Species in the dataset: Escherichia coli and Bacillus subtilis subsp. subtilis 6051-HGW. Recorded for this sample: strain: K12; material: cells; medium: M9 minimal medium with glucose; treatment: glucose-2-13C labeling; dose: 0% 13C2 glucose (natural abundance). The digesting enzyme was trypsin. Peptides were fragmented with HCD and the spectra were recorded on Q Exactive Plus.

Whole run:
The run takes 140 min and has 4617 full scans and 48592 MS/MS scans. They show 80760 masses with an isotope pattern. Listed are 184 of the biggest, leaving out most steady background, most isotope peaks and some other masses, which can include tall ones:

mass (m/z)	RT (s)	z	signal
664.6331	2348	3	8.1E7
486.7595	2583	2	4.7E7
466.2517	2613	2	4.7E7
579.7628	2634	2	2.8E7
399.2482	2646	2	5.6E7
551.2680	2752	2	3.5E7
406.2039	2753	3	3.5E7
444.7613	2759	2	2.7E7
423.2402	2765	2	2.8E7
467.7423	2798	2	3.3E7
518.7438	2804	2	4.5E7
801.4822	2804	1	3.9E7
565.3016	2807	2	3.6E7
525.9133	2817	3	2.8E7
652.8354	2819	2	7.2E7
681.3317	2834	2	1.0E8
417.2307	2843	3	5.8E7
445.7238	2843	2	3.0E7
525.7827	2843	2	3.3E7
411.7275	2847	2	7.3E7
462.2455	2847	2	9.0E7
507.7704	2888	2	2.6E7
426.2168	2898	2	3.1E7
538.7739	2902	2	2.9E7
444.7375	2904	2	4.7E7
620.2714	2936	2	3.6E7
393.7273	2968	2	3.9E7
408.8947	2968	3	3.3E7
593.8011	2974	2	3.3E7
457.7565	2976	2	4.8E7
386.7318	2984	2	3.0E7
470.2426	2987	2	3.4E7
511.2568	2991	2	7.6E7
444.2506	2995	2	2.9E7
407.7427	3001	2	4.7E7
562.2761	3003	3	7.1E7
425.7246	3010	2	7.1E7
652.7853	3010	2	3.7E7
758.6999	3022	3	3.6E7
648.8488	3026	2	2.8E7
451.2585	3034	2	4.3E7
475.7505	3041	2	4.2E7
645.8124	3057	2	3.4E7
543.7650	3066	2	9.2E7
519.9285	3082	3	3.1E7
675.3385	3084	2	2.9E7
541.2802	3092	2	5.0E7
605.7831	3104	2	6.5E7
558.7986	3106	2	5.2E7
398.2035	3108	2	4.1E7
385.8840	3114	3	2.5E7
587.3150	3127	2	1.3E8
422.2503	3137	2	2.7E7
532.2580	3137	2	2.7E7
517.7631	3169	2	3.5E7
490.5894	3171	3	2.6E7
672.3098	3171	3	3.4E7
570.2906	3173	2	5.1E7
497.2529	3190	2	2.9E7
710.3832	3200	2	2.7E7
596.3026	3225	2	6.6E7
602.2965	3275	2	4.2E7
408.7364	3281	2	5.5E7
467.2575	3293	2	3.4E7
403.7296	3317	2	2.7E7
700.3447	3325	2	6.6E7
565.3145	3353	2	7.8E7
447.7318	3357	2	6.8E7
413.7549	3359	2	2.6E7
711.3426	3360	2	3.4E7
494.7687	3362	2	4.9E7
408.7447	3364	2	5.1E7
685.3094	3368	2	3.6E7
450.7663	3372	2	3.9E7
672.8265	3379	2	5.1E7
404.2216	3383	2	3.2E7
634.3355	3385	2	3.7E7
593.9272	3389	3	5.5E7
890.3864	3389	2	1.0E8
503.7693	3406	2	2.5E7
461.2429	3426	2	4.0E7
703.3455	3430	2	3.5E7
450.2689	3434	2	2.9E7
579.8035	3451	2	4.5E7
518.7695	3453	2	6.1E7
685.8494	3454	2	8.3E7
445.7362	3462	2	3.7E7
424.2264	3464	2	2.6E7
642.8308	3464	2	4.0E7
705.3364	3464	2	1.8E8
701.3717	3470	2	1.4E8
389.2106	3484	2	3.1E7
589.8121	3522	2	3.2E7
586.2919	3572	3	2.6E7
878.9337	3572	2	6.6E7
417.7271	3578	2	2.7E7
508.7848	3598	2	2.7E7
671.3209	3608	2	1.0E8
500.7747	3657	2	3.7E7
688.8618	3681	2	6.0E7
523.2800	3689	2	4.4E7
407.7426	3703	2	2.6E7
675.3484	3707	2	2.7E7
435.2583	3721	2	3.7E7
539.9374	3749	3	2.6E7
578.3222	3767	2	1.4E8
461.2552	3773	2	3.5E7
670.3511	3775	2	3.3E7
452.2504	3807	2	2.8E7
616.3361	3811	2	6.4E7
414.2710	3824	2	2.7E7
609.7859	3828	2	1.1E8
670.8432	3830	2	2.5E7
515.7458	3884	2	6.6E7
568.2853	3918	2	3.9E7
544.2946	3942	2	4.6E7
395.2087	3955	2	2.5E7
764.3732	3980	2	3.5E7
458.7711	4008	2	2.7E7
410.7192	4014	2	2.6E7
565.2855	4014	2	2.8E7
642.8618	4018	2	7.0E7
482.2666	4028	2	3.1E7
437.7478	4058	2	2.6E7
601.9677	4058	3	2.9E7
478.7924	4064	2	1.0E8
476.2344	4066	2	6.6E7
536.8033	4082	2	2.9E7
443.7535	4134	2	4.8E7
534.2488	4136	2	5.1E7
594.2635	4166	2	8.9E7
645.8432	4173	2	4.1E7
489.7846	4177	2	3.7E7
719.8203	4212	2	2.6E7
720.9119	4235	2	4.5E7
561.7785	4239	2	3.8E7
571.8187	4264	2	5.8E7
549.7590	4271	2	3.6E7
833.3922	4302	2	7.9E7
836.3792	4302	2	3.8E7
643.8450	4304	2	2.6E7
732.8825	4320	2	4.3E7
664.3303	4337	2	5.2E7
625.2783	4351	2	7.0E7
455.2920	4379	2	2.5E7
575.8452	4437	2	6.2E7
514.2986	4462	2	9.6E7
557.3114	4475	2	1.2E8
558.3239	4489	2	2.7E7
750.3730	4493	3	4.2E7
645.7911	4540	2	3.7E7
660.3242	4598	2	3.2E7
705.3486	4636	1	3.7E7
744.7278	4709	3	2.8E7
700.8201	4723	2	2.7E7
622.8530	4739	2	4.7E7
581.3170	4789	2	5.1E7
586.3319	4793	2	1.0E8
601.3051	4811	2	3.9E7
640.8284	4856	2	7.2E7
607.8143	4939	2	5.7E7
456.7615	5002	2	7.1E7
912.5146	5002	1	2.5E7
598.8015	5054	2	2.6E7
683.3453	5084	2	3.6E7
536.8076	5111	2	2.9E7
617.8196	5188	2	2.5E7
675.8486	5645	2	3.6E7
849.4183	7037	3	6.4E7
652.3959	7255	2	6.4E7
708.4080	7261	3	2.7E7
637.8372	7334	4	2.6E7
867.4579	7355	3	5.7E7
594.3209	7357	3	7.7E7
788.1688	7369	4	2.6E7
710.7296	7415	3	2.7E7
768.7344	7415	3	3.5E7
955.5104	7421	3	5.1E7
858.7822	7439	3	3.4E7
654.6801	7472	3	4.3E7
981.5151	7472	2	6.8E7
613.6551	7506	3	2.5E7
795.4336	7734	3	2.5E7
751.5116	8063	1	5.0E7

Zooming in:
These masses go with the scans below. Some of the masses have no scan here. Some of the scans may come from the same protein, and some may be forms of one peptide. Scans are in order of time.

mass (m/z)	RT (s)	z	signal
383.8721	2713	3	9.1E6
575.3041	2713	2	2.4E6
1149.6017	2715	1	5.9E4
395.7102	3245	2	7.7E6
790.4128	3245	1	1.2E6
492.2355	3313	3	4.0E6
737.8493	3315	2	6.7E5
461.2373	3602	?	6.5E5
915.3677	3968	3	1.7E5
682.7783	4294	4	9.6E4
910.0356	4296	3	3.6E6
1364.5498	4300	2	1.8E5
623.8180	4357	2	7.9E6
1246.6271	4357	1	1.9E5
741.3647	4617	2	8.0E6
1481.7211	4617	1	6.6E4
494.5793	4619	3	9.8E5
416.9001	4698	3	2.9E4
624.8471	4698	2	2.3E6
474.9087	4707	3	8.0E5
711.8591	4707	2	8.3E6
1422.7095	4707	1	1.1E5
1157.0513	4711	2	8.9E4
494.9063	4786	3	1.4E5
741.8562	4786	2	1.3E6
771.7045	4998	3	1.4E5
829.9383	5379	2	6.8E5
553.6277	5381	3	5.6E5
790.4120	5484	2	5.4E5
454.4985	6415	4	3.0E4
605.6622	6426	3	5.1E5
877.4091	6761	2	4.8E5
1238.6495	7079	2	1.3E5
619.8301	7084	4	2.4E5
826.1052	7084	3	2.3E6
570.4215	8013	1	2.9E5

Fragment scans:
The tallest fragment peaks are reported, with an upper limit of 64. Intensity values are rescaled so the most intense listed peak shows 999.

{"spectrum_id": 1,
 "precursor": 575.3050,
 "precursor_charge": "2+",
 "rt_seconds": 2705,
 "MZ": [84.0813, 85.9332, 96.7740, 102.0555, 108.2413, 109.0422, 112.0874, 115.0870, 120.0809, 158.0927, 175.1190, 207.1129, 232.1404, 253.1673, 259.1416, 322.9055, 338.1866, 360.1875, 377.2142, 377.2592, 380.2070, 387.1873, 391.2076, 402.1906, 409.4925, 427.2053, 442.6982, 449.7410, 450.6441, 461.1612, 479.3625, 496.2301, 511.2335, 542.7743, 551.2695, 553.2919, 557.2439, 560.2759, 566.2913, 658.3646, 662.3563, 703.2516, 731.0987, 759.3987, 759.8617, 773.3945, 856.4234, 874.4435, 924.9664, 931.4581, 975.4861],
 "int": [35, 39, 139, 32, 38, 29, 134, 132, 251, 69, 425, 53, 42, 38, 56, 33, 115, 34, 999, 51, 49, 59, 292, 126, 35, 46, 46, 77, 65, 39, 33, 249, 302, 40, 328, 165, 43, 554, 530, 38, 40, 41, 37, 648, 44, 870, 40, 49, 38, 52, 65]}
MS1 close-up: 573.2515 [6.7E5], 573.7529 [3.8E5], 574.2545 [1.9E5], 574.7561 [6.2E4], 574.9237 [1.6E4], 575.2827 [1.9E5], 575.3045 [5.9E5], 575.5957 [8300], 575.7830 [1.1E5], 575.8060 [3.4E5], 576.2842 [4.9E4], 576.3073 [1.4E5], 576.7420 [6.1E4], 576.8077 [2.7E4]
Potential peptides:
1. FSRPVADTTR (confidence 0.99)
Peaks accounted for: 112.0874 [R-NH3 immonium] | 120.0809 [F immonium] | 158.0927 [y1-NH3] | 175.1190 [y1] | 207.1129 [a2] | 259.1416 [y2-NH3] | 360.1875 [y3-NH3] | 377.2142 [y3] | 380.2070 [y7 2+] | 387.1873 [int(VADT)] | 391.2076 [b3] | 449.7410 [y8-NH3 2+] | 566.2913 [p-H2O 2+] | 658.3646 [b6] | 662.3563 [y6] | 759.3987 [y7] | 773.3945 [b7] | 856.4234 [b8-H2O] | 874.4435 [b8] | 975.4861 [b9]

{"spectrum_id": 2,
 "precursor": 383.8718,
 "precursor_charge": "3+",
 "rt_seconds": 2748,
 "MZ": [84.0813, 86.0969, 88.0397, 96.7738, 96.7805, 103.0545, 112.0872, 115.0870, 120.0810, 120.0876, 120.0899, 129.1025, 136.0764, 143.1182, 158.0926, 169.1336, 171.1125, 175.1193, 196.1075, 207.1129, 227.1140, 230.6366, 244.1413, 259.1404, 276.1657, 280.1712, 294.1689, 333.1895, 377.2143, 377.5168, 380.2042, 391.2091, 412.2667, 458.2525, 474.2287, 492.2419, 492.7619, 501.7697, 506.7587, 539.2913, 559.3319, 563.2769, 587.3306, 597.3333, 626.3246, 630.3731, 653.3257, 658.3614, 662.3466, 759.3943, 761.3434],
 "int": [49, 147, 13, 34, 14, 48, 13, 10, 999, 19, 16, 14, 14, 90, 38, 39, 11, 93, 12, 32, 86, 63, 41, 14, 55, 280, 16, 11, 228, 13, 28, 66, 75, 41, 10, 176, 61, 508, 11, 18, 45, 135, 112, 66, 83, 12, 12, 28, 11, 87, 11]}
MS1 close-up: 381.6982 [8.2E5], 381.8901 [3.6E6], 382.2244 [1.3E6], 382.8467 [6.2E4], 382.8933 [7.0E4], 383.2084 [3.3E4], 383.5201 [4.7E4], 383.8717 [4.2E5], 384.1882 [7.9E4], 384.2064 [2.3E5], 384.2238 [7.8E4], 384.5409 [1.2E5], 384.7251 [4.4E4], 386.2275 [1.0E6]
The same neutral mass as scan 1, in a different charge state. The peaks in common include scan 1's b3, b6, y1, y3, y6, y7 and y7 2+.
Potential peptides:
1. FSRPVADTTR (confidence 0.99)
Peaks accounted for: 88.0397 [D immonium] | 112.0872 [R-NH3 immonium] | 120.0810 [F immonium] | 143.1182 [int(VA-CO)] | 158.0926 [y1-NH3] | 171.1125 [int(VA)] | 175.1193 [y1] | 196.1075 [b3 2+] | 207.1129 [a2] | 244.1413 [int(SR)] | 259.1404 [y2-NH3] | 276.1657 [y2] | 294.1689 [b5 2+] | 377.2143 [y3] | 380.2042 [y7 2+] | 391.2091 [b3] | 458.2525 [y8 2+] | 474.2287 [y4-H2O] | 492.2419 [y4] | 492.7619 [y9-H2O 2+] | 501.7697 [y9 2+] | 559.3319 [a5] | 563.2769 [y5] | 587.3306 [b5] | 630.3731 [a6] | 658.3614 [b6] | 662.3466 [y6] | 759.3943 [y7]

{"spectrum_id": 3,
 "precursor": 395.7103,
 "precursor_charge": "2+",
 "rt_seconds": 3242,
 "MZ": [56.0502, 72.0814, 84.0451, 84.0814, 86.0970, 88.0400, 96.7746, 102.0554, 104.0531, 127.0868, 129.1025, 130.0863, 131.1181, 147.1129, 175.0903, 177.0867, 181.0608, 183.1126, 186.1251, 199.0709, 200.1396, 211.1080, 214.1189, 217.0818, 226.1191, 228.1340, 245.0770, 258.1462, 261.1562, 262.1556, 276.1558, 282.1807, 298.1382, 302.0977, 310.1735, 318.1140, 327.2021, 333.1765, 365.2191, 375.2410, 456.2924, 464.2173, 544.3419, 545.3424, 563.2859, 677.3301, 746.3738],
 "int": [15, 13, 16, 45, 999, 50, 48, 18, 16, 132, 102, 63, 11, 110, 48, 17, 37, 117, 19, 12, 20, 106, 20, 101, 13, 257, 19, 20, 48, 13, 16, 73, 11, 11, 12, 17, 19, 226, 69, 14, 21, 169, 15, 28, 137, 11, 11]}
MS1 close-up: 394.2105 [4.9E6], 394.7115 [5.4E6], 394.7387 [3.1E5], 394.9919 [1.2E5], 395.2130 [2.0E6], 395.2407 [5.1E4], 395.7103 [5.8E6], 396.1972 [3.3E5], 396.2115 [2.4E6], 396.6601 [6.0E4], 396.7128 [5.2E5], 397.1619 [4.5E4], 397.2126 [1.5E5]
Potential peptides:
1. LNVMGEK (confidence 0.99)
Peaks accounted for: 72.0814 [V immonium] | 84.0451 [E-H2O immonium] | 84.0814 [K-NH3 immonium] | 86.0970 [L/I immonium] | 102.0554 [E immonium] | 104.0531 [M immonium] | 129.1025 [y1-H2O] | 130.0863 [y1-NH3] | 147.1129 [y1] | 186.1251 [int(NV-CO)] | 200.1396 [a2] | 211.1080 [b2-NH3] | 214.1189 [int(NV)] | 228.1340 [b2] | 258.1462 [y2-H2O] | 276.1558 [y2] | 310.1735 [b3-NH3] | 318.1140 [int(MGE)] | 327.2021 [b3] | 333.1765 [y3] | 464.2173 [y4] | 563.2859 [y5] | 677.3301 [y6]

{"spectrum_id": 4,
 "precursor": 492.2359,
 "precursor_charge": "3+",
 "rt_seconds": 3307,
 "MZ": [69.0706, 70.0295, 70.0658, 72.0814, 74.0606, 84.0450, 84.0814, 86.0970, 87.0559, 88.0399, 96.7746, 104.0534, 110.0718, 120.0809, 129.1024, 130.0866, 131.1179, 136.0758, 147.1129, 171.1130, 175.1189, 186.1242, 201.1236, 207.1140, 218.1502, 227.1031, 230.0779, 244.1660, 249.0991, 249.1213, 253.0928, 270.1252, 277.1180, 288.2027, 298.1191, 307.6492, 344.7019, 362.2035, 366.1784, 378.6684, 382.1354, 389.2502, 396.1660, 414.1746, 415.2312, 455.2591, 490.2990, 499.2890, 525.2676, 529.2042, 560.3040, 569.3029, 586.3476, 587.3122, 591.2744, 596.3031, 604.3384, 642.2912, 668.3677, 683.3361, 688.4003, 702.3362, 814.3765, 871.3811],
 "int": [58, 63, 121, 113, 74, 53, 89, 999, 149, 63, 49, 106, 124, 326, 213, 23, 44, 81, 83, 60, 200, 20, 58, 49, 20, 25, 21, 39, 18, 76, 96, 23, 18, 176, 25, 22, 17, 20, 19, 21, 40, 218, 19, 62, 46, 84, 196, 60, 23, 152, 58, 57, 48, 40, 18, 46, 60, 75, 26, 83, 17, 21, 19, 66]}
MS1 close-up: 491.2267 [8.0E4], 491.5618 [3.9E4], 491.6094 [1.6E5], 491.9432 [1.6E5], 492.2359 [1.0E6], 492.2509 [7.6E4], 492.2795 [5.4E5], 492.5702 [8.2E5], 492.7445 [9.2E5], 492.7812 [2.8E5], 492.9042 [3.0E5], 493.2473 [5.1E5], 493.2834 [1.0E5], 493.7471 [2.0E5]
Potential peptides:
1. FEHDINDNTTIR (confidence 0.99)
Peaks accounted for: 74.0606 [T immonium] | 84.0450 [E-H2O immonium] | 86.0970 [L/I immonium] | 87.0559 [N immonium] | 88.0399 [D immonium] | 110.0718 [H immonium] | 120.0809 [F immonium] | 175.1189 [y1] | 186.1242 [y3-H2O 2+] | 230.0779 [int(ND)] | 249.1213 [a2] | 253.0928 [int(HD)] | 277.1180 [b2] | 288.2027 [y2] | 366.1784 [int(HDI)] | 378.6684 [b6 2+] | 382.1354 [int(EHD)] | 389.2502 [y3] | 396.1660 [b3-H2O] | 414.1746 [b3] | 490.2990 [y4] | 529.2042 [b4] | 587.3122 [y5-NH3] | 591.2744 [y10-NH3 2+] | 604.3384 [y5] | 642.2912 [b5] | 702.3362 [y6-NH3]
Probable second peptide in the scan: IGMSAYGASK (2+, m/z 492.74): 147.1129 [y1] | 171.1130 [b2] | 362.2035 [y4] | 525.2676 [y5] | 596.3031 [y6] | 683.3361 [y7] | 814.3765 [y8]

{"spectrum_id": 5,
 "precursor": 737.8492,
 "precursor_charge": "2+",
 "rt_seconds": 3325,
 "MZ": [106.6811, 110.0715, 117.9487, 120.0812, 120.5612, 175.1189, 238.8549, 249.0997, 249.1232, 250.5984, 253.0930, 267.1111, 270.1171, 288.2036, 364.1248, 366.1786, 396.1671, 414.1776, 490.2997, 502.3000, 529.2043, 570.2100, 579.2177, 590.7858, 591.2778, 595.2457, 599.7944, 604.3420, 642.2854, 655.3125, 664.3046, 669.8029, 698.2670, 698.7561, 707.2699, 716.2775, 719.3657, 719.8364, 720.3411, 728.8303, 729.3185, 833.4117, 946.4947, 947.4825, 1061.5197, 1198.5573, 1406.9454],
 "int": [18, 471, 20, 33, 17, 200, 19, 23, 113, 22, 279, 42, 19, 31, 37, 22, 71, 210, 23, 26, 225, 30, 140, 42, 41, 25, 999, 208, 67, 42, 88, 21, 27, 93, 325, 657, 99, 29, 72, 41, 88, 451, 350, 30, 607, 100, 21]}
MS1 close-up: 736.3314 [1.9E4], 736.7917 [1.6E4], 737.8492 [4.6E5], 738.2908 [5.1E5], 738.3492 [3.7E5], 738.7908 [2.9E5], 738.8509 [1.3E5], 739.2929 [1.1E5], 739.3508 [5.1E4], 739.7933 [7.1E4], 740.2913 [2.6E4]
Same neutral mass as scan 4, in a different charge state and at about the same time. Shared peaks include that scan's b3, b4, b5, y1, y2, y4 and y5.
Potential peptides:
1. FEHDINDNTTIR (confidence 0.99)
Peaks accounted for: 110.0715 [H immonium] | 120.0812 [F immonium] | 175.1189 [y1] | 249.0997 [int(EH-H2O)] | 249.1232 [a2] | 253.0930 [int(HD)] | 267.1111 [int(EH)] | 288.2036 [y2] | 366.1786 [int(HDI)] | 396.1671 [b3-H2O] | 414.1776 [b3] | 490.2997 [y4] | 529.2043 [b4] | 590.7858 [y10-H2O 2+] | 591.2778 [y10-NH3 2+] | 599.7944 [y10 2+] | 604.3420 [y5] | 642.2854 [b5] | 655.3125 [y11-H2O 2+] | 719.3657 [y6] | 833.4117 [y7] | 946.4947 [y8] | 1061.5197 [y9]

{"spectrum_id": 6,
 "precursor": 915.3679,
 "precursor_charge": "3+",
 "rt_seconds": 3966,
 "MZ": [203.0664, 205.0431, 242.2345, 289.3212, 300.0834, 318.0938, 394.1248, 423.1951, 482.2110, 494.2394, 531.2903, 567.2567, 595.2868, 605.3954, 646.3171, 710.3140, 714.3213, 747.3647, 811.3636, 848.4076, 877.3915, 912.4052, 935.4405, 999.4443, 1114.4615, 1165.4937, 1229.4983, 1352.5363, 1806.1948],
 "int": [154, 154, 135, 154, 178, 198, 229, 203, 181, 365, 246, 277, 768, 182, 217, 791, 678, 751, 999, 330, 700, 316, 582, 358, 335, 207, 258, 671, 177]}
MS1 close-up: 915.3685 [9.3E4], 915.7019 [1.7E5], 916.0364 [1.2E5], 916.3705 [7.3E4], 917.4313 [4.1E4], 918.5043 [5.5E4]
Potential peptides:
1. VDTHNFYGTDSDYDDSTTDTATM[Oxidation]R (confidence 0.99)
Peaks accounted for: 203.0664 [int(DS)] | 300.0834 [int(DSD-H2O)] | 318.0938 [int(DSD)] | 394.1248 [int(DYD)] | 423.1951 [y3] | 494.2394 [y4] | 531.2903 [y5-CH4SO] | 567.2567 [b5] | 595.2868 [y5] | 646.3171 [y6-CH4SO] | 710.3140 [y6] | 714.3213 [b6] | 747.3647 [y7-CH4SO] | 811.3636 [y7] | 848.4076 [y8-CH4SO] | 877.3915 [b7] | 912.4052 [y8] | 935.4405 [y9-CH4SO] | 999.4443 [y9] | 1114.4615 [y10] | 1165.4937 [y11-CH4SO] | 1229.4983 [y11] | 1352.5363 [b12]

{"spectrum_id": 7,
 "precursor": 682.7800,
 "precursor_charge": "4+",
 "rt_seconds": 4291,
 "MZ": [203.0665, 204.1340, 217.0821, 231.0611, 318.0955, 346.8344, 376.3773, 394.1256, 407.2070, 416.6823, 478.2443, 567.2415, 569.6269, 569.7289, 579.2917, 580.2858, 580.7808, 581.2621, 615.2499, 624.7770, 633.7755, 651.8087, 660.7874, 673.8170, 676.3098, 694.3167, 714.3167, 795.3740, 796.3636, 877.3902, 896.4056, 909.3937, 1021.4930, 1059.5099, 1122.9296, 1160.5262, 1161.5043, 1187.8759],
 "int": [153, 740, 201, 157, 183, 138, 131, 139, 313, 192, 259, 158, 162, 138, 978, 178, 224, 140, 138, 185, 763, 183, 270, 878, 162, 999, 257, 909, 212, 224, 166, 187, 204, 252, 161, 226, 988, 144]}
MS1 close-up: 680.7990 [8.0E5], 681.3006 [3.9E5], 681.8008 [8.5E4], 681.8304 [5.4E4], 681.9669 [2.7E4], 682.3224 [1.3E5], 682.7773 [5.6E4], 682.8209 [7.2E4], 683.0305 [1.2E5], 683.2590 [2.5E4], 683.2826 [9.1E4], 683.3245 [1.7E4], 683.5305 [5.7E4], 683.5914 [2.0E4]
Against scan 6, this peptide measures about 15.99 Da lighter. Shared peaks include scan 6's b6 and b7. Moved by the same mass: that scan's y3 to 407.2070, y4 to 478.2443, y5 to 579.2917, y6 to 694.3167, y7 to 795.3740.
Potential peptides:
1. VDTHNFYGTDSDYDDSTTDTATMR (confidence 0.90)
Peaks accounted for: 318.0955 [int(DSD)] | 394.1256 [int(DYD)] | 407.2070 [y3] | 478.2443 [y4] | 567.2415 [b5] | 579.2917 [y5] | 676.3098 [y6-H2O] | 694.3167 [y6] | 714.3167 [b6] | 795.3740 [y7] | 877.3902 [b7] | 896.4056 [y8]

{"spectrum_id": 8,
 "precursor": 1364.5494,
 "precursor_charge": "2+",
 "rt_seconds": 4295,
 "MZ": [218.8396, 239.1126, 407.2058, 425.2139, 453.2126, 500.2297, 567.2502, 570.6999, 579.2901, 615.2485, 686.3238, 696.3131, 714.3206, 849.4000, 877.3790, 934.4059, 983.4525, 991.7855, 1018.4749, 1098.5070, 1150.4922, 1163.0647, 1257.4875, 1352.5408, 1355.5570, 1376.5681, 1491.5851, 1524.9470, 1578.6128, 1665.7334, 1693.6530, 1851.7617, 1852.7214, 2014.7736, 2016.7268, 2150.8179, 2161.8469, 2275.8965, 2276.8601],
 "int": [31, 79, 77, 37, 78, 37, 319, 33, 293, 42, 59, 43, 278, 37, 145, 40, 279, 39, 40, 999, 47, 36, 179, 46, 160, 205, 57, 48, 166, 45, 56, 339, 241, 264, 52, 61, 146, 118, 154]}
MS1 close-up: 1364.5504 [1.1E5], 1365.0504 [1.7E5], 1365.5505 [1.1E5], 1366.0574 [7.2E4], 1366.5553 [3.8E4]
The same neutral mass as scan 7, in a different charge state and at about the same time. Recurring here: scan 7's b5, b6, b7, y3 and y5.
Potential peptides:
1. VDTHNFYGTDSDYDDSTTDTATMR (confidence 0.99)
Peaks accounted for: 239.1126 [int(TH)] | 407.2058 [y3] | 425.2139 [a4] | 453.2126 [b4] | 567.2502 [b5] | 579.2901 [y5] | 686.3238 [a6] | 696.3131 [b6-H2O] | 714.3206 [b6] | 877.3790 [b7] | 934.4059 [b8] | 983.4525 [y9] | 1150.4922 [b10] | 1257.4875 [y22 2+] | 1352.5408 [b12] | 1355.5570 [p-H2O 2+] | 1376.5681 [y12] | 1491.5851 [y13] | 1578.6128 [y14] | 1693.6530 [y15] | 2014.7736 [y18] | 2161.8469 [y19] | 2275.8965 [y20]

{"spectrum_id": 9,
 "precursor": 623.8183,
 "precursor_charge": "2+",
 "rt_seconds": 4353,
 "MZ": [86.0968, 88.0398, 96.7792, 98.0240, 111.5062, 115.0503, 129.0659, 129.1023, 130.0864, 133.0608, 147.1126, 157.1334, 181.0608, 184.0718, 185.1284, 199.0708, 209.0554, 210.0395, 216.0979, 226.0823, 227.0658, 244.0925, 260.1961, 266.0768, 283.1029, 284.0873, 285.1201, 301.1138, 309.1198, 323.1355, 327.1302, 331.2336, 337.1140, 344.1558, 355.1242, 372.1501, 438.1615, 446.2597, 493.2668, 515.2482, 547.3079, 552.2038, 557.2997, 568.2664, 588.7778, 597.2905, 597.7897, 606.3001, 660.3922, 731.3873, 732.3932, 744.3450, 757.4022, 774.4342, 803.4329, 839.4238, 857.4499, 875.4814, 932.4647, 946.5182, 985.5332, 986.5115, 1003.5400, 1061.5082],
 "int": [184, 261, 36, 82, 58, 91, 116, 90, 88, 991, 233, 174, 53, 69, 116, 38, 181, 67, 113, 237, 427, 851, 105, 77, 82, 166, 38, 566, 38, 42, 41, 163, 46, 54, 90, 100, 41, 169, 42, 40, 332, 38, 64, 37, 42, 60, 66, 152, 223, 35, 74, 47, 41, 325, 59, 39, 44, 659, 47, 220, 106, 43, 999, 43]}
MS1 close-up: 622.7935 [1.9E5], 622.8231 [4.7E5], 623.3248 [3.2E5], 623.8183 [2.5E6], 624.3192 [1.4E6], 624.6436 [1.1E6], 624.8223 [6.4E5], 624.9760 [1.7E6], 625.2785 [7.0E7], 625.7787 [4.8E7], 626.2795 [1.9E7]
Potential peptides:
1. DQGATNLTDALK (confidence 0.99)
Peaks accounted for: 86.0968 [L/I immonium] | 88.0398 [a1] | 129.0659 [int(GA)] | 129.1023 [y1-H2O] | 130.0864 [y1-NH3] | 147.1126 [y1] | 157.1334 [int(AL-CO)] | 185.1284 [int(AL)] | 216.0979 [a2] | 226.0823 [b2-H2O] | 227.0658 [b2-NH3] | 244.0925 [b2] | 260.1961 [y2] | 283.1029 [b3-H2O] | 284.0873 [b3-NH3] | 301.1138 [b3] | 331.2336 [y3] | 344.1558 [a4] | 355.1242 [b4-NH3] | 372.1501 [b4] | 446.2597 [y4] | 493.2668 [y10-H2O 2+] | 547.3079 [y5] | 557.2997 [y11-H2O 2+] | 660.3922 [y6] | 757.4022 [y7-NH3] | 774.4342 [y7] | 875.4814 [y8] | 946.5182 [y9] | 985.5332 [y10-H2O] | 986.5115 [y10-NH3] | 1003.5400 [y10]

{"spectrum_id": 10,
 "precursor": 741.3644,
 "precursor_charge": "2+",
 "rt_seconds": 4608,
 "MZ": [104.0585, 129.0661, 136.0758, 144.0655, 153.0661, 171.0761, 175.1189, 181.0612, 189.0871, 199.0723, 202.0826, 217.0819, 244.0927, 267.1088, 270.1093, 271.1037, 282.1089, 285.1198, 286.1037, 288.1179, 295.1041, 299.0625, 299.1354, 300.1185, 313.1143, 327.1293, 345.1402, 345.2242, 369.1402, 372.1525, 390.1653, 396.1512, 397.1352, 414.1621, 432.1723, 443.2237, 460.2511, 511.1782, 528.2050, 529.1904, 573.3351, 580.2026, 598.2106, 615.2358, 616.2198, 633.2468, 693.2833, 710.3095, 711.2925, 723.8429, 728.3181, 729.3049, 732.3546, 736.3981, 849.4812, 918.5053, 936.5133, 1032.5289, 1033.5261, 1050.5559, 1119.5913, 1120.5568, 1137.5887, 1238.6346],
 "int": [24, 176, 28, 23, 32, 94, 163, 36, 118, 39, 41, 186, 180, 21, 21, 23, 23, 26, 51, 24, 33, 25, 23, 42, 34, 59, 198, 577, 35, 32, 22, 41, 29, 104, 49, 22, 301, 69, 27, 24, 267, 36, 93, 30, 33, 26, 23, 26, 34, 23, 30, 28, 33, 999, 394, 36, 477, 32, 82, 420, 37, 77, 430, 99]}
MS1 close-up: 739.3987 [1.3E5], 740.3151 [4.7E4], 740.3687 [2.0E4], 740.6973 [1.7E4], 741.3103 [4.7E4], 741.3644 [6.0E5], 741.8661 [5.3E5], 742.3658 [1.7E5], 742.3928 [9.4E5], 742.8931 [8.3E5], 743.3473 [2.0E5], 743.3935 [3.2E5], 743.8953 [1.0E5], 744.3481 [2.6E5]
Potential peptides:
1. GADTSNSIYIDGIR (confidence 0.99)
Peaks accounted for: 129.0661 [b2] | 136.0758 [Y immonium] | 171.0761 [int(TS-H2O)] | 175.1189 [y1] | 189.0871 [int(TS)] | 199.0723 [int(DT-H2O)] | 202.0826 [int(SN)] | 217.0819 [int(DT)] | 244.0927 [b3] | 270.1093 [int(ADT-H2O)] | 288.1179 [int(ADT)] | 327.1293 [b4-H2O] | 345.1402 [b4] | 345.2242 [y3] | 414.1621 [b5-H2O] | 432.1723 [b5] | 443.2237 [y4-NH3] | 460.2511 [y4] | 528.2050 [b6-H2O] | 529.1904 [b6-NH3] | 573.3351 [y5] | 615.2358 [b7-H2O] | 616.2198 [b7-NH3] | 633.2468 [b7] | 728.3181 [b8-H2O] | 729.3049 [b8-NH3] | 732.3546 [p-H2O 2+] | 736.3981 [y6] | 849.4812 [y7] | 918.5053 [y8-H2O] | 936.5133 [y8] | 1033.5261 [y9-NH3] | 1050.5559 [y9] | 1120.5568 [y10-NH3] | 1137.5887 [y10] | 1238.6346 [y11]

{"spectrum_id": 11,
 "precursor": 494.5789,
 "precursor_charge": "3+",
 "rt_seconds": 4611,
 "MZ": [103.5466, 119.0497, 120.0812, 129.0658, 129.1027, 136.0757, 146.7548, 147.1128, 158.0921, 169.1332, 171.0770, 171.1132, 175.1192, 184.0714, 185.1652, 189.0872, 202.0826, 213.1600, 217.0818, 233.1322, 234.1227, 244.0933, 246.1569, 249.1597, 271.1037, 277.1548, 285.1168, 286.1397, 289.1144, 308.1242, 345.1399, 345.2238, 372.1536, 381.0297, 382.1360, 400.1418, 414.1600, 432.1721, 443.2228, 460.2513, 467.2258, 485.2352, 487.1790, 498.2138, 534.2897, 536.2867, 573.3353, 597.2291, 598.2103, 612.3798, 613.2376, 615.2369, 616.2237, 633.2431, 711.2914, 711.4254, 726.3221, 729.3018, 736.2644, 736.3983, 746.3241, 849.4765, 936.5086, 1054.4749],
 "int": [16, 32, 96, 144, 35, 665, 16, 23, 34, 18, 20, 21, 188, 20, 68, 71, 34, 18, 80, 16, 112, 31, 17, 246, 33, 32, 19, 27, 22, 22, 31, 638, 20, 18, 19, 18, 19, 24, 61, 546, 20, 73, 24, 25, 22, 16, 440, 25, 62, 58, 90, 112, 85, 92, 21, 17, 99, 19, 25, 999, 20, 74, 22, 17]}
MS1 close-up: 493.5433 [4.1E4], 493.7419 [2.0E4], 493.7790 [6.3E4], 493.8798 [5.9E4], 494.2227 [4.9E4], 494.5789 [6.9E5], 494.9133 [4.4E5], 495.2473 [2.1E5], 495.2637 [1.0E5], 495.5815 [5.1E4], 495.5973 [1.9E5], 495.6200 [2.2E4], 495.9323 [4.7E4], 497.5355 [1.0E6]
Same neutral mass as scan 10, in a different charge state and at about the same time. Recurring here: scan 10's b7, y1, y3, y4, y5, y6, y7 and y8.
Potential peptides:
1. GADTSNSIYIDGIR (confidence 0.99)
Peaks accounted for: 129.0658 [b2] | 136.0757 [Y immonium] | 158.0921 [y1-NH3] | 171.0770 [int(TS-H2O)] | 171.1132 [int(GI)] | 175.1192 [y1] | 184.0714 [int(SN-H2O)] | 189.0872 [int(TS)] | 202.0826 [int(SN)] | 217.0818 [int(DT)] | 244.0933 [b3] | 249.1597 [int(IY-CO)] | 271.1037 [int(SNS-H2O)] | 277.1548 [int(IY)] | 286.1397 [int(IDG)] | 289.1144 [int(SNS)] | 345.1399 [b4] | 345.2238 [y3] | 414.1600 [b5-H2O] | 432.1721 [b5] | 443.2228 [y4-NH3] | 460.2513 [y4] | 573.3353 [y5] | 615.2369 [b7-H2O] | 616.2237 [b7-NH3] | 633.2431 [b7] | 729.3018 [b8-NH3] | 736.3983 [y6] | 746.3241 [b8] | 849.4765 [y7] | 936.5086 [y8]

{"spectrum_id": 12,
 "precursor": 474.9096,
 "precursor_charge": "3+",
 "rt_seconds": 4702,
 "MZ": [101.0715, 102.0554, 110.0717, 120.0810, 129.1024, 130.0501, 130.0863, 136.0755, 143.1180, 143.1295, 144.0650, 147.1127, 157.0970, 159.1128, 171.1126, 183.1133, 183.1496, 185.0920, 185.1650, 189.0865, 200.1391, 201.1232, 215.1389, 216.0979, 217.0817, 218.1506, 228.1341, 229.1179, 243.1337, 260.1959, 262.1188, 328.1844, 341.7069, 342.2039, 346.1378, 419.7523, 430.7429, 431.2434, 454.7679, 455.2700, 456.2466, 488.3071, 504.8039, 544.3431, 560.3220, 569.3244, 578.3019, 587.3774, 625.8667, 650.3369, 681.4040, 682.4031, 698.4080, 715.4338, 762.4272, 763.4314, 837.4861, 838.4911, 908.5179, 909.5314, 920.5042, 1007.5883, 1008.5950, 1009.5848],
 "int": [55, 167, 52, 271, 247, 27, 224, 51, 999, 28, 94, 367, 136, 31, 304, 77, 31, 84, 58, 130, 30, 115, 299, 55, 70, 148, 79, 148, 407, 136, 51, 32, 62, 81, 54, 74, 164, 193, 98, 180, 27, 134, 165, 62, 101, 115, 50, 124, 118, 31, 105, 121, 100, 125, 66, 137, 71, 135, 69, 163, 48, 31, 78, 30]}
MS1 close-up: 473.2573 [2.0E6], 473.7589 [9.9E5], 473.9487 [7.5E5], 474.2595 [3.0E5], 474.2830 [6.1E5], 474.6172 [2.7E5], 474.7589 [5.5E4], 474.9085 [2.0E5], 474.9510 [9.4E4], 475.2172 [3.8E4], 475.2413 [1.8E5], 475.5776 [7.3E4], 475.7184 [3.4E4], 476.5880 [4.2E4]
Potential peptides:
1. DTFNTEQVEVIK (confidence 0.99)
Peaks accounted for: 101.0715 [Q immonium] | 102.0554 [E immonium] | 120.0810 [F immonium] | 129.1024 [y1-H2O] | 130.0863 [y1-NH3] | 147.1127 [y1] | 189.0865 [a2] | 217.0817 [b2] | 260.1959 [y2] | 328.1844 [int(VEV)] | 342.2039 [int(EVI)] | 346.1378 [b3-H2O] | 456.2466 [int(QVEV)] | 488.3071 [y4] | 587.3774 [y5] | 698.4080 [y6-NH3] | 715.4338 [y6]

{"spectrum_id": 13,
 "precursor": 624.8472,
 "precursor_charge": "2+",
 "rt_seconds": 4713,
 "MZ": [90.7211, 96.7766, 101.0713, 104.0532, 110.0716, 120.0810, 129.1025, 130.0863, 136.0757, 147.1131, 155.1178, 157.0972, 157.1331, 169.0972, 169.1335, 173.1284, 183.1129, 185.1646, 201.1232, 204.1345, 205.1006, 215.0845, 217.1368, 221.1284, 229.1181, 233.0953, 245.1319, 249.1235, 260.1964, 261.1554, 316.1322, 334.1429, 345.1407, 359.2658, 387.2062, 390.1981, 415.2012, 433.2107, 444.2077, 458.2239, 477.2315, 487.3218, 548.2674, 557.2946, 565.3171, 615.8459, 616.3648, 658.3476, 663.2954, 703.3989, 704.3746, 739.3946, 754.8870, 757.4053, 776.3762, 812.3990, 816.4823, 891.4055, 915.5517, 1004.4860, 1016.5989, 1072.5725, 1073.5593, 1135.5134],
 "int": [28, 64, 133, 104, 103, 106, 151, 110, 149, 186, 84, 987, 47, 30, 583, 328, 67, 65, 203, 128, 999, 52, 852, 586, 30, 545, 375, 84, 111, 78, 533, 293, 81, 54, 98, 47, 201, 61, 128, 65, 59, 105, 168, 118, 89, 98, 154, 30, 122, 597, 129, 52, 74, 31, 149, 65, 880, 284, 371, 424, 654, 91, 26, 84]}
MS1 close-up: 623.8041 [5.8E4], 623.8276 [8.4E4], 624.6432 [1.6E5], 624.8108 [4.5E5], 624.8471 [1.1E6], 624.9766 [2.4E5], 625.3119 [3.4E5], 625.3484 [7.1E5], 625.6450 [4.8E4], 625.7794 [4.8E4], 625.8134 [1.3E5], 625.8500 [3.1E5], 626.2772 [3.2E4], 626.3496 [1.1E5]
Potential peptides:
1. TMTVISEQVIK (confidence 0.99)
Peaks accounted for: 101.0713 [Q immonium] | 104.0532 [M immonium] | 129.1025 [y1-H2O] | 130.0863 [y1-NH3] | 147.1131 [y1] | 173.1284 [int(TV-CO)] | 183.1129 [int(TV-H2O)] | 201.1232 [int(TV)] | 205.1006 [a2] | 215.0845 [b2-H2O] | 233.0953 [b2] | 260.1964 [y2] | 316.1322 [b3-H2O] | 334.1429 [b3] | 345.1407 [int(SEQ)] | 359.2658 [y3] | 415.2012 [b4-H2O] | 433.2107 [b4] | 444.2077 [int(SEQV)] | 458.2239 [int(ISEQ)] | 487.3218 [y4] | 565.3171 [y10-H2O 2+] | 615.8459 [p-H2O 2+] | 616.3648 [y5] | 703.3989 [y6] | 816.4823 [y7] | 915.5517 [y8] | 1016.5989 [y9]
Probable second peptide in the scan: IMIDLDGTENK (2+, m/z 624.81): 245.1319 [b2] | 261.1554 [y2] | 390.1981 [y3] | 548.2674 [y5] | 663.2954 [y6] | 776.3762 [y7] | 891.4055 [y8] | 1004.4860 [y9]

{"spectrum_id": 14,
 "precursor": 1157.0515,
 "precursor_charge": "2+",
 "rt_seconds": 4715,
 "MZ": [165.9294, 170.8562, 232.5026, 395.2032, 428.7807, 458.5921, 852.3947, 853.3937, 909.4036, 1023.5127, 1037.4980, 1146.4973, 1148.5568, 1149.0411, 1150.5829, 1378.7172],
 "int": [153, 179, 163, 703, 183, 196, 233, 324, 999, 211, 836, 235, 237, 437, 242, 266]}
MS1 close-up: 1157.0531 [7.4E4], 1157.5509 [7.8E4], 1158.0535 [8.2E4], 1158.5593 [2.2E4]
Potential peptides:
1. DTFNTEQVEVIKGPSGTDYGR (confidence 0.90)
Peaks accounted for: 395.2032 [y3] | 909.4036 [y9] | 1037.4980 [y10] | 1146.4973 [b10-NH3] | 1150.5829 [y11]

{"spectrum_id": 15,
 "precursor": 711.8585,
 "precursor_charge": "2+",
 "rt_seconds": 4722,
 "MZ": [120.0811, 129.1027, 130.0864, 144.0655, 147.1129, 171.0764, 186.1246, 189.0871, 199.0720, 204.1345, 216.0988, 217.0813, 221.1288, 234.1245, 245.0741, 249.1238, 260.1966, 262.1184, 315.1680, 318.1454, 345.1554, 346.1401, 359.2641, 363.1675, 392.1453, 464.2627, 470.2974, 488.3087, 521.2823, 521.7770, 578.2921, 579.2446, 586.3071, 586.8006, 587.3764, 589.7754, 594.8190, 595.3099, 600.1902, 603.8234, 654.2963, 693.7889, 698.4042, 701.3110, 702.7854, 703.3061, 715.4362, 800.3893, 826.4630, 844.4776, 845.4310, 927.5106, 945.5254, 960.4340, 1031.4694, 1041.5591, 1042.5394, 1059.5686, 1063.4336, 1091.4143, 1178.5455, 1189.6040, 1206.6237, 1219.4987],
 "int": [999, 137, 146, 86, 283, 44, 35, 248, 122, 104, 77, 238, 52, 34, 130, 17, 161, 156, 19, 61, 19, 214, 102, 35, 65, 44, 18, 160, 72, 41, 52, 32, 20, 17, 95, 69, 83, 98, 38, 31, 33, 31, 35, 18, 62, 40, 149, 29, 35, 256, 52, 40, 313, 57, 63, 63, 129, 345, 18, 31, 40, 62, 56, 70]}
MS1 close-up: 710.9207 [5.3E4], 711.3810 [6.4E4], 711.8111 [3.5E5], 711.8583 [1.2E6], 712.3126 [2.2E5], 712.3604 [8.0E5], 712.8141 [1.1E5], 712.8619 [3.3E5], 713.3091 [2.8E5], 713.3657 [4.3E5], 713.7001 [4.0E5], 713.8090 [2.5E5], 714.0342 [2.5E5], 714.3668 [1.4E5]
Same neutral mass as scan 12, in a different charge state and at about the same time. Shared peaks include scan 12's b2, y1, y2, y4, y5 and y6.
Potential peptides:
1. DTFNTEQVEVIK (confidence 0.99)
Peaks accounted for: 120.0811 [F immonium] | 129.1027 [y1-H2O] | 130.0864 [y1-NH3] | 147.1129 [y1] | 189.0871 [a2] | 199.0720 [b2-H2O] | 216.0988 [int(NT)] | 217.0813 [b2] | 221.1288 [int(TF-CO)] | 234.1245 [int(FN-CO)] | 249.1238 [int(TF)] | 260.1966 [y2] | 262.1184 [int(FN)] | 345.1554 [int(TFN-H2O)] | 346.1401 [b3-H2O] | 359.2641 [y3] | 363.1675 [int(TFN)] | 464.2627 [y8-H2O 2+] | 470.2974 [y4-H2O] | 488.3087 [y4] | 521.2823 [y9-H2O 2+] | 521.7770 [y9-NH3 2+] | 579.2446 [b5] | 587.3764 [y5] | 594.8190 [y10-H2O 2+] | 595.3099 [y10-NH3 2+] | 603.8234 [y10 2+] | 698.4042 [y6-NH3] | 715.4362 [y6] | 826.4630 [y7-H2O] | 844.4776 [y7] | 927.5106 [y8-H2O] | 945.5254 [y8] | 1041.5591 [y9-H2O] | 1042.5394 [y9-NH3] | 1059.5686 [y9] | 1189.6040 [y10-NH3]

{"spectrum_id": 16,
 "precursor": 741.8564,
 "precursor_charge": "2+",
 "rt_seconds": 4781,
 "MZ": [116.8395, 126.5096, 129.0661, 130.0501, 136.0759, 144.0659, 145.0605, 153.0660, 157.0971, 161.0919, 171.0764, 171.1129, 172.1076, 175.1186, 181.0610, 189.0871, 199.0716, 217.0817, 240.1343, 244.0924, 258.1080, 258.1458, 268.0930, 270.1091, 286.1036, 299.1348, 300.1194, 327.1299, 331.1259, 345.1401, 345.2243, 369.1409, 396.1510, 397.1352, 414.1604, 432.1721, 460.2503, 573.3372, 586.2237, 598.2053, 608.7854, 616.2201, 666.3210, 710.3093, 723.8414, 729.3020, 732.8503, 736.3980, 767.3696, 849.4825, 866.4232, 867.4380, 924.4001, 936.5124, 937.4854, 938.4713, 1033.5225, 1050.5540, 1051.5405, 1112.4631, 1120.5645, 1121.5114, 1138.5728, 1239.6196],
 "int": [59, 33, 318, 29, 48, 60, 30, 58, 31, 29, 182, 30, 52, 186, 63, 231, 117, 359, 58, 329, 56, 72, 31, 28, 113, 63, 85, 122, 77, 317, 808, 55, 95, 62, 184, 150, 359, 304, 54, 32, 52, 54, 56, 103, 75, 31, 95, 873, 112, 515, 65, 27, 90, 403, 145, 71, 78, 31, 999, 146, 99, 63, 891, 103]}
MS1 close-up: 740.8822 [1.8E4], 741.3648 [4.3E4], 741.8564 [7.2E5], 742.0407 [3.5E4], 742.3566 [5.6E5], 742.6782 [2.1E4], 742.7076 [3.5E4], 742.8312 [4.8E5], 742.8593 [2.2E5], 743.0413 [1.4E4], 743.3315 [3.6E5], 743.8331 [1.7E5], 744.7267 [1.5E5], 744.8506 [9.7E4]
Relative to scan 11, the neutral mass is about 0.98 Da heavier. Recurring here: that scan's b5, y1, y3, y4, y5, y6, y7 and y8.
Potential peptides:
1. GADTSN[Deamidated]SIYIDGIR (confidence 0.99)
Peaks accounted for: 129.0661 [b2] | 136.0759 [Y immonium] | 161.0919 [int(TS-CO)] | 171.0764 [int(TS-H2O)] | 171.1129 [int(GI)] | 175.1186 [y1] | 189.0871 [int(TS)] | 199.0716 [int(DT-H2O)] | 217.0817 [int(DT)] | 244.0924 [b3] | 327.1299 [b4-H2O] | 345.1401 [b4] | 345.2243 [y3] | 414.1604 [b5-H2O] | 432.1721 [b5] | 460.2503 [y4] | 573.3372 [y5] | 616.2201 [b7-H2O] | 729.3020 [b8-H2O] | 732.8503 [p-H2O 2+] | 736.3980 [y6] | 849.4825 [y7] | 936.5124 [y8] | 1033.5225 [y9-H2O] | 1051.5405 [y9] | 1120.5645 [y10-H2O] | 1138.5728 [y10] | 1239.6196 [y11]

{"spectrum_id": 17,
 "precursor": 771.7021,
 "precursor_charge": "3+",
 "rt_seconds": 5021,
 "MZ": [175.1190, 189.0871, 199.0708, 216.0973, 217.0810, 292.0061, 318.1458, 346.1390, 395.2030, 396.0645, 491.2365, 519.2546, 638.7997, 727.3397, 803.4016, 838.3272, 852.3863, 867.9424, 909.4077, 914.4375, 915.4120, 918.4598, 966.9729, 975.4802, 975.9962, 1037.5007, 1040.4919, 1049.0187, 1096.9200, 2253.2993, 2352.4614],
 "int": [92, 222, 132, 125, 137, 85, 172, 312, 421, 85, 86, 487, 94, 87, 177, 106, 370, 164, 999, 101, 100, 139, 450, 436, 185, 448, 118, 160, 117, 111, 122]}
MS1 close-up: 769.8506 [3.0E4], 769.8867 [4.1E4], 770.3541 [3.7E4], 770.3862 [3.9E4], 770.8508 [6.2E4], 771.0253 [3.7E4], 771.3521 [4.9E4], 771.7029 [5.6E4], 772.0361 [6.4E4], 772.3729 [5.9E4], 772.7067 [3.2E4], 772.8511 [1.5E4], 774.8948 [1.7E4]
The same neutral mass as scan 14, at another charge, but 5 min later. Shared peaks include that scan's y3, y9 and y10.
Potential peptides:
1. DTFNTEQVEVIKGPSGTDYGR (confidence 0.99)
Peaks accounted for: 175.1190 [y1] | 189.0871 [a2] | 199.0708 [b2-H2O] | 216.0973 [int(NT)] | 217.0810 [b2] | 346.1390 [b3-H2O] | 395.2030 [y3] | 519.2546 [y10 2+] | 852.3863 [y8] | 867.9424 [y16 2+] | 909.4077 [y9] | 918.4598 [y17 2+] | 966.9729 [y18-NH3 2+] | 975.4802 [y18 2+] | 1037.5007 [y10] | 1040.4919 [y19-NH3 2+] | 1049.0187 [y19 2+]

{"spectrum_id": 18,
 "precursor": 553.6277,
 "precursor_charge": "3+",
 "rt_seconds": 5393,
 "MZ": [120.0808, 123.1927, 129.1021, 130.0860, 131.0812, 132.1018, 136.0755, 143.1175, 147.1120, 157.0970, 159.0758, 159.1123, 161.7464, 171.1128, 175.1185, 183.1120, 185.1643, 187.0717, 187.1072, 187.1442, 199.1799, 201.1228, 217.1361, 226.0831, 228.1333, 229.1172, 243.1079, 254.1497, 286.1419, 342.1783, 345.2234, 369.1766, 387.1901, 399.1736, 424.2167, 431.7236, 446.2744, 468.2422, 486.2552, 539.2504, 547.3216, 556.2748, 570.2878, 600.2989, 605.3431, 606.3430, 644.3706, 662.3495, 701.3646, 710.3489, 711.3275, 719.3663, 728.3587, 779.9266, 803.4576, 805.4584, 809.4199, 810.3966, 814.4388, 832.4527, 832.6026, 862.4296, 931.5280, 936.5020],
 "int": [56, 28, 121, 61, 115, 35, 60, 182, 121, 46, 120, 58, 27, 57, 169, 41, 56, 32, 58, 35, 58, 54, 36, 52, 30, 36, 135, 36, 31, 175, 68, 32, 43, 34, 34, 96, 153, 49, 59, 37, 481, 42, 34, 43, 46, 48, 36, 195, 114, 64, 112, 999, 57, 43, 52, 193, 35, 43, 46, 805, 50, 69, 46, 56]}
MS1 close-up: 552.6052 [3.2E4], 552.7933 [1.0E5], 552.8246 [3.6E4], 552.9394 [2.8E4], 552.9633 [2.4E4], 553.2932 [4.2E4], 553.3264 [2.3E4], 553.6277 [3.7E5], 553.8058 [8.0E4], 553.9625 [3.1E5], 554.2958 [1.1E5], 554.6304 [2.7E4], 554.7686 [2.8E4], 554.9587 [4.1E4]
Potential peptides:
1. GTLDVNQVIGDTTAVR (confidence 0.99)
Peaks accounted for: 131.0812 [a2] | 143.1175 [int(IG-CO)] | 159.0758 [b2] | 171.1128 [int(IG)] | 175.1185 [y1] | 201.1228 [int(LD-CO)] | 228.1333 [int(QV)] | 229.1172 [int(LD)] | 243.1079 [int(NQ)] | 254.1497 [b3-H2O] | 286.1419 [int(IGD)] | 342.1783 [int(VNQ)] | 345.2234 [y3] | 369.1766 [b4-H2O] | 387.1901 [b4] | 446.2744 [y4] | 468.2422 [b5-H2O] | 486.2552 [b5] | 547.3216 [y5] | 600.2989 [b6] | 662.3495 [y6] | 701.3646 [y7-H2O] | 710.3489 [b7-H2O] | 711.3275 [b7-NH3] | 719.3663 [y7] | 728.3587 [b7] | 809.4199 [b8-H2O] | 810.3966 [b8-NH3] | 814.4388 [y8-H2O] | 832.4527 [y8] | 931.5280 [y9]

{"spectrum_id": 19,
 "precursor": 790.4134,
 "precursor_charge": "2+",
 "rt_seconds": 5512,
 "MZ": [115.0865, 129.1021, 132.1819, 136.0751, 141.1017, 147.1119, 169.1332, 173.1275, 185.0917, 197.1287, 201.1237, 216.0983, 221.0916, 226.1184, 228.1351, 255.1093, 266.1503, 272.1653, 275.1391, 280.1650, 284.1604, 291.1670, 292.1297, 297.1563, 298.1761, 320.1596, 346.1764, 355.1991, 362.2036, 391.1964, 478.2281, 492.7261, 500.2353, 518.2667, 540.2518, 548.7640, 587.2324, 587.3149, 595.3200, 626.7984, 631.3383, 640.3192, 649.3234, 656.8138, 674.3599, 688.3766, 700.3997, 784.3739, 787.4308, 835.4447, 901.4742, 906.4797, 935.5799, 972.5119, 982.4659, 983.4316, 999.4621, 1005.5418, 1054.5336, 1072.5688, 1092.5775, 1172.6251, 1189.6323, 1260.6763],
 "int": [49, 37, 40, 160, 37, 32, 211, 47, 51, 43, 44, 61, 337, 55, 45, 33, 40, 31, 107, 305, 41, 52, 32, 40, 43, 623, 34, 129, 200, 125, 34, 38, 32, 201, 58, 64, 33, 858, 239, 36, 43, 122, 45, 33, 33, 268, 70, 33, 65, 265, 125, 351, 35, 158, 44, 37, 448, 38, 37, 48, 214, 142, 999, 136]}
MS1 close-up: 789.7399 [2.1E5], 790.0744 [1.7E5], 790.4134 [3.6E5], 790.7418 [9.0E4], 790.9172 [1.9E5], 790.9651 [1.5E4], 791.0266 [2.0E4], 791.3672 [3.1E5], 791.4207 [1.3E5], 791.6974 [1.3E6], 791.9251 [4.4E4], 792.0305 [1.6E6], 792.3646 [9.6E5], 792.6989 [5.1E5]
Potential peptides:
1. YGVAPSVAFGLGTANR (confidence 0.99)
Peaks accounted for: 136.0751 [Y immonium] | 185.0917 [int(PS)] | 221.0916 [b2] | 228.1351 [int(GVA)] | 266.1503 [int(PSV-H2O)] | 284.1604 [int(PSV)] | 320.1596 [b3] | 355.1991 [int(VAPS)] | 391.1964 [b4] | 518.2667 [y5] | 595.3200 [y12 2+] | 674.3599 [b7] | 688.3766 [y7] | 835.4447 [y8] | 906.4797 [y9] | 1005.5418 [y10] | 1092.5775 [y11] | 1172.6251 [y12-NH3] | 1189.6323 [y12] | 1260.6763 [y13]
Probable second peptide in the scan: SQTVHFQGNPVTVANSIPQAGSK (3+, m/z 789.74): 147.1119 [y1] | 216.0983 [b2] | 291.1670 [y3] | 362.2036 [y4] | 587.3149 [y6] | 700.3997 [y7] | 787.4308 [y8] | 901.4742 [y9] | 972.5119 [y10] | 999.4621 [b9]

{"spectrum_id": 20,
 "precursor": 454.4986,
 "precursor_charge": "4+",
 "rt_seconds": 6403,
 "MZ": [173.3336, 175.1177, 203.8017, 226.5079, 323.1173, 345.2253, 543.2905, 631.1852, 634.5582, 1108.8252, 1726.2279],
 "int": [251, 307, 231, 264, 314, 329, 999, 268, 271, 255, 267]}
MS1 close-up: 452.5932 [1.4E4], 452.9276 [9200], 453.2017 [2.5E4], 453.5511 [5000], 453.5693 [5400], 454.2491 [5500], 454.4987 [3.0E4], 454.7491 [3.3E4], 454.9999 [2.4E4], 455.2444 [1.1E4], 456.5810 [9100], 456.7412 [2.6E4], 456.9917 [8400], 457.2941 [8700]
Compared with scan 18, the neutral mass is about 156.10 Da heavier. Recurring here: scan 18's y1 and y3. Shifted by that mass: that scan's b4 to 543.2905 (b5 here).
Potential peptides:
1. RGTLDVNQVIGDTTAVR (confidence 0.60)
Peaks accounted for: 175.1177 [y1] | 345.2253 [y3] | 543.2905 [b5]

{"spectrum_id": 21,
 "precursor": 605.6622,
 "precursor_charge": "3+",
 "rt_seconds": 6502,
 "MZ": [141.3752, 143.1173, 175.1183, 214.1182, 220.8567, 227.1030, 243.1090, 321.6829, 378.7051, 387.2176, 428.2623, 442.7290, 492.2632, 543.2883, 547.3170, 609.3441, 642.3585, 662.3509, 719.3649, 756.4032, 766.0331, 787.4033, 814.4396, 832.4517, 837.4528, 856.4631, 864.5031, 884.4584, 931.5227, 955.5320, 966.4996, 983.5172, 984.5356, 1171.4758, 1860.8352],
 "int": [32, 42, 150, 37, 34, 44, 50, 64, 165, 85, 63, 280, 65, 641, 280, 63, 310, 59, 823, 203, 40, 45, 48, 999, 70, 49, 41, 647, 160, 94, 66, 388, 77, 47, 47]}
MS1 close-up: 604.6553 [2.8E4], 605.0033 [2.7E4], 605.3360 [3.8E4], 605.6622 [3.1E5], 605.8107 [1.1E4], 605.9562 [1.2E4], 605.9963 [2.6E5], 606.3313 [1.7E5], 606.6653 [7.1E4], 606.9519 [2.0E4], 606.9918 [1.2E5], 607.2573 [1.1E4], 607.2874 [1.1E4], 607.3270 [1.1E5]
Relative to scan 18, this peptide measures about 156.10 Da heavier. The peaks in common include scan 18's y1, y5, y6, y7, y8 and y9. Shifted by that mass: that scan's b4 to 543.2883 (b5 here), b5 to 642.3585 (b6 here), b6 to 756.4032 (b7 here), b7 to 884.4584 (b8 here).
Potential peptides:
1. RGTLDVNQVIGDTTAVR (confidence 0.99)
Peaks accounted for: 175.1183 [y1] | 214.1182 [int(VN)] | 243.1090 [int(NQ)] | 321.6829 [b6 2+] | 378.7051 [b7 2+] | 428.2623 [b4] | 442.7290 [b8 2+] | 492.2632 [b9 2+] | 543.2883 [b5] | 547.3170 [y5] | 642.3585 [b6] | 662.3509 [y6] | 719.3649 [y7] | 756.4032 [b7] | 814.4396 [y8-H2O] | 832.4517 [y8] | 856.4631 [a8] | 884.4584 [b8] | 931.5227 [y9] | 955.5320 [a9] | 966.4996 [b9-NH3] | 983.5172 [b9]

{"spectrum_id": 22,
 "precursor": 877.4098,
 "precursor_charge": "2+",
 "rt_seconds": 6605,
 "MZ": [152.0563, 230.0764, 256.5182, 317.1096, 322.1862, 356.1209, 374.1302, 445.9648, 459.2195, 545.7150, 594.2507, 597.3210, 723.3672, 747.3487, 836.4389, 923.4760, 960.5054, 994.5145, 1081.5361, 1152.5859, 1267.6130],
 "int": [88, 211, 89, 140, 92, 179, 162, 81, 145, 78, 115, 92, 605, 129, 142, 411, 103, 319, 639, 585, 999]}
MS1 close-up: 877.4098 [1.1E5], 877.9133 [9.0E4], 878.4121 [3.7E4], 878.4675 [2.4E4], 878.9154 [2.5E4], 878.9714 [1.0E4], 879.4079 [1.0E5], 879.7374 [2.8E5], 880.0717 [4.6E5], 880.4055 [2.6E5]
Potential peptides:
1. NDSGIDASASIGSAWFR (confidence 0.99)
Peaks accounted for: 230.0764 [b2] | 317.1096 [b3] | 322.1862 [y2] | 356.1209 [b4-H2O] | 374.1302 [b4] | 723.3672 [y6] | 836.4389 [y7] | 923.4760 [y8] | 994.5145 [y9] | 1081.5361 [y10] | 1152.5859 [y11] | 1267.6130 [y12]

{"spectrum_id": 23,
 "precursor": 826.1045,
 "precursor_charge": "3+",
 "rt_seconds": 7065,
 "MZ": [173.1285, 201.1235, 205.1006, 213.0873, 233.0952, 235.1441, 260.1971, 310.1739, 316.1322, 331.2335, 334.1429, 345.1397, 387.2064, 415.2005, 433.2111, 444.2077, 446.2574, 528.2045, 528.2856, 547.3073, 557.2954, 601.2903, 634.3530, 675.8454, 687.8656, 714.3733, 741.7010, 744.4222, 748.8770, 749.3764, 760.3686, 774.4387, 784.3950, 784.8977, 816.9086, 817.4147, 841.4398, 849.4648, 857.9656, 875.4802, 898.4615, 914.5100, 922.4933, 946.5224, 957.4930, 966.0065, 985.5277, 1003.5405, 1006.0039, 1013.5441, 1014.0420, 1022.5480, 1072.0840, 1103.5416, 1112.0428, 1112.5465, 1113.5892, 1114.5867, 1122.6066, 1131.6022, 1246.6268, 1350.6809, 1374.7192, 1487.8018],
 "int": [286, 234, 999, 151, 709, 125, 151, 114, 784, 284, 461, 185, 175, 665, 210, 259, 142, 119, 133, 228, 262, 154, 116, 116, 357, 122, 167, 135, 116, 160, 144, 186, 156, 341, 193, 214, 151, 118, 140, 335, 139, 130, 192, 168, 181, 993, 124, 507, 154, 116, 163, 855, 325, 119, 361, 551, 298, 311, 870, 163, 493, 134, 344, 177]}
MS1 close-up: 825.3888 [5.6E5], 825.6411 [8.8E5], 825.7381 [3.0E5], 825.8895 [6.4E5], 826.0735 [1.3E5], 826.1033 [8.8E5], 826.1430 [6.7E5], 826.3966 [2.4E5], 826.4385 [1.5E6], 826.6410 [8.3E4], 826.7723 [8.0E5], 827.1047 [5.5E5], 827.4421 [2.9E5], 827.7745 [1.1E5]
Against scan 13, the neutral mass is about 1227.61 Da heavier. Recurring here: scan 13's b2, b3, b4 and y2. Moved by the same mass: that scan's y1 to 1374.7192 (y13 here).
Potential peptides:
1. TMTVISEQVIKDQGATNLTDALK (confidence 0.99)
Peaks accounted for: 173.1285 [int(TV-CO)] | 201.1235 [int(TV)] | 205.1006 [a2] | 233.0952 [b2] | 260.1971 [y2] | 316.1322 [b3-H2O] | 331.2335 [y3] | 334.1429 [b3] | 345.1397 [int(SEQ)] | 415.2005 [b4-H2O] | 433.2111 [b4] | 444.2077 [int(SEQV)] | 446.2574 [y4] | 528.2856 [b5-H2O] | 547.3073 [y5] | 557.2954 [y11-H2O 2+] | 687.8656 [y13 2+] | 774.4387 [y7] | 857.9656 [y16 2+] | 875.4802 [y8] | 922.4933 [y17 2+] | 946.5224 [y9] | 957.4930 [y18-NH3 2+] | 966.0065 [y18 2+] | 985.5277 [y10-H2O] | 1003.5405 [y10] | 1013.5441 [y19-H2O 2+] | 1014.0420 [y19-NH3 2+] | 1022.5480 [y19 2+] | 1072.0840 [y20 2+] | 1113.5892 [y11-H2O] | 1114.5867 [y11-H2O isotope] | 1122.6066 [y21 2+] | 1131.6022 [y11] | 1246.6268 [y12] | 1374.7192 [y13] | 1487.8018 [y14]

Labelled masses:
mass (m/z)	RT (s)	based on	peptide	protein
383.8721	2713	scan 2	FSRPVADTTR	fiu
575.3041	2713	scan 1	FSRPVADTTR	fiu
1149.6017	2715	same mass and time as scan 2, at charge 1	FSRPVADTTR	fiu
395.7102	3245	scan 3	LNVMGEK	fiu
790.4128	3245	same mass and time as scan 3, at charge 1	LNVMGEK	fiu
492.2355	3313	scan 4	FEHDINDNTTIR	fiu
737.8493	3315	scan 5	FEHDINDNTTIR	fiu
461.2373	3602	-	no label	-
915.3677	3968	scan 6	VDTHNFYGTDSDYDDSTTDTATM[Oxidation]R	fiu
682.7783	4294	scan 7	VDTHNFYGTDSDYDDSTTDTATMR	fiu
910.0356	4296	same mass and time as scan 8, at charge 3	VDTHNFYGTDSDYDDSTTDTATMR	fiu
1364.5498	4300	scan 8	VDTHNFYGTDSDYDDSTTDTATMR	fiu
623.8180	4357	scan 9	DQGATNLTDALK	fiu
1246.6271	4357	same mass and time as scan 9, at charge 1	DQGATNLTDALK	fiu
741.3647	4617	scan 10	GADTSNSIYIDGIR	fiu
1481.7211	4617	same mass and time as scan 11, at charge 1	GADTSNSIYIDGIR	fiu
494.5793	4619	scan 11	GADTSNSIYIDGIR	fiu
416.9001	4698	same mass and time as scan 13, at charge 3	TMTVISEQVIK	fiu
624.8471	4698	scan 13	TMTVISEQVIK	fiu
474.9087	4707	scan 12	DTFNTEQVEVIK	fiu
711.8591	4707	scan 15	DTFNTEQVEVIK	fiu
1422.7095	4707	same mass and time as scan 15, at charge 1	DTFNTEQVEVIK	fiu
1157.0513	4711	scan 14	DTFNTEQVEVIKGPSGTDYGR	fiu
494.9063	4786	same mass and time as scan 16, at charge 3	GADTSN[Deamidated]SIYIDGIR	fiu
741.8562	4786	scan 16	GADTSN[Deamidated]SIYIDGIR	fiu
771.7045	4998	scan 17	DTFNTEQVEVIKGPSGTDYGR	fiu
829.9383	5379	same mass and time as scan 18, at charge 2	GTLDVNQVIGDTTAVR	fiu
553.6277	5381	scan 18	GTLDVNQVIGDTTAVR	fiu
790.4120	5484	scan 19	YGVAPSVAFGLGTANR	fiu
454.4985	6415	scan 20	RGTLDVNQVIGDTTAVR (uncertain)	fiu, if the peptide is right
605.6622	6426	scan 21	RGTLDVNQVIGDTTAVR	fiu
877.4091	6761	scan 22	NDSGIDASASIGSAWFR	fiu
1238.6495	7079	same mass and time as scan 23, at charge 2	TMTVISEQVIKDQGATNLTDALK	fiu
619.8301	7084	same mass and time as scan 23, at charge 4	TMTVISEQVIKDQGATNLTDALK	fiu
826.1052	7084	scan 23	TMTVISEQVIKDQGATNLTDALK	fiu
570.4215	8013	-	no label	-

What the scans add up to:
- Scans 1, 2, 3, 4, 5, 6, 7, 8, 9, 10, 11, 12, 13, 14, 15, 16, 17, 18, 19, 21, 22 and 23: 14 peptides of Catecholate siderophore receptor Fiu (fiu, P75780). These scans cover residues 64-96, 122-135, 143-163, 179-219, 233-248 and 290-325 of its 760 residues. Scan 20 may belong here too.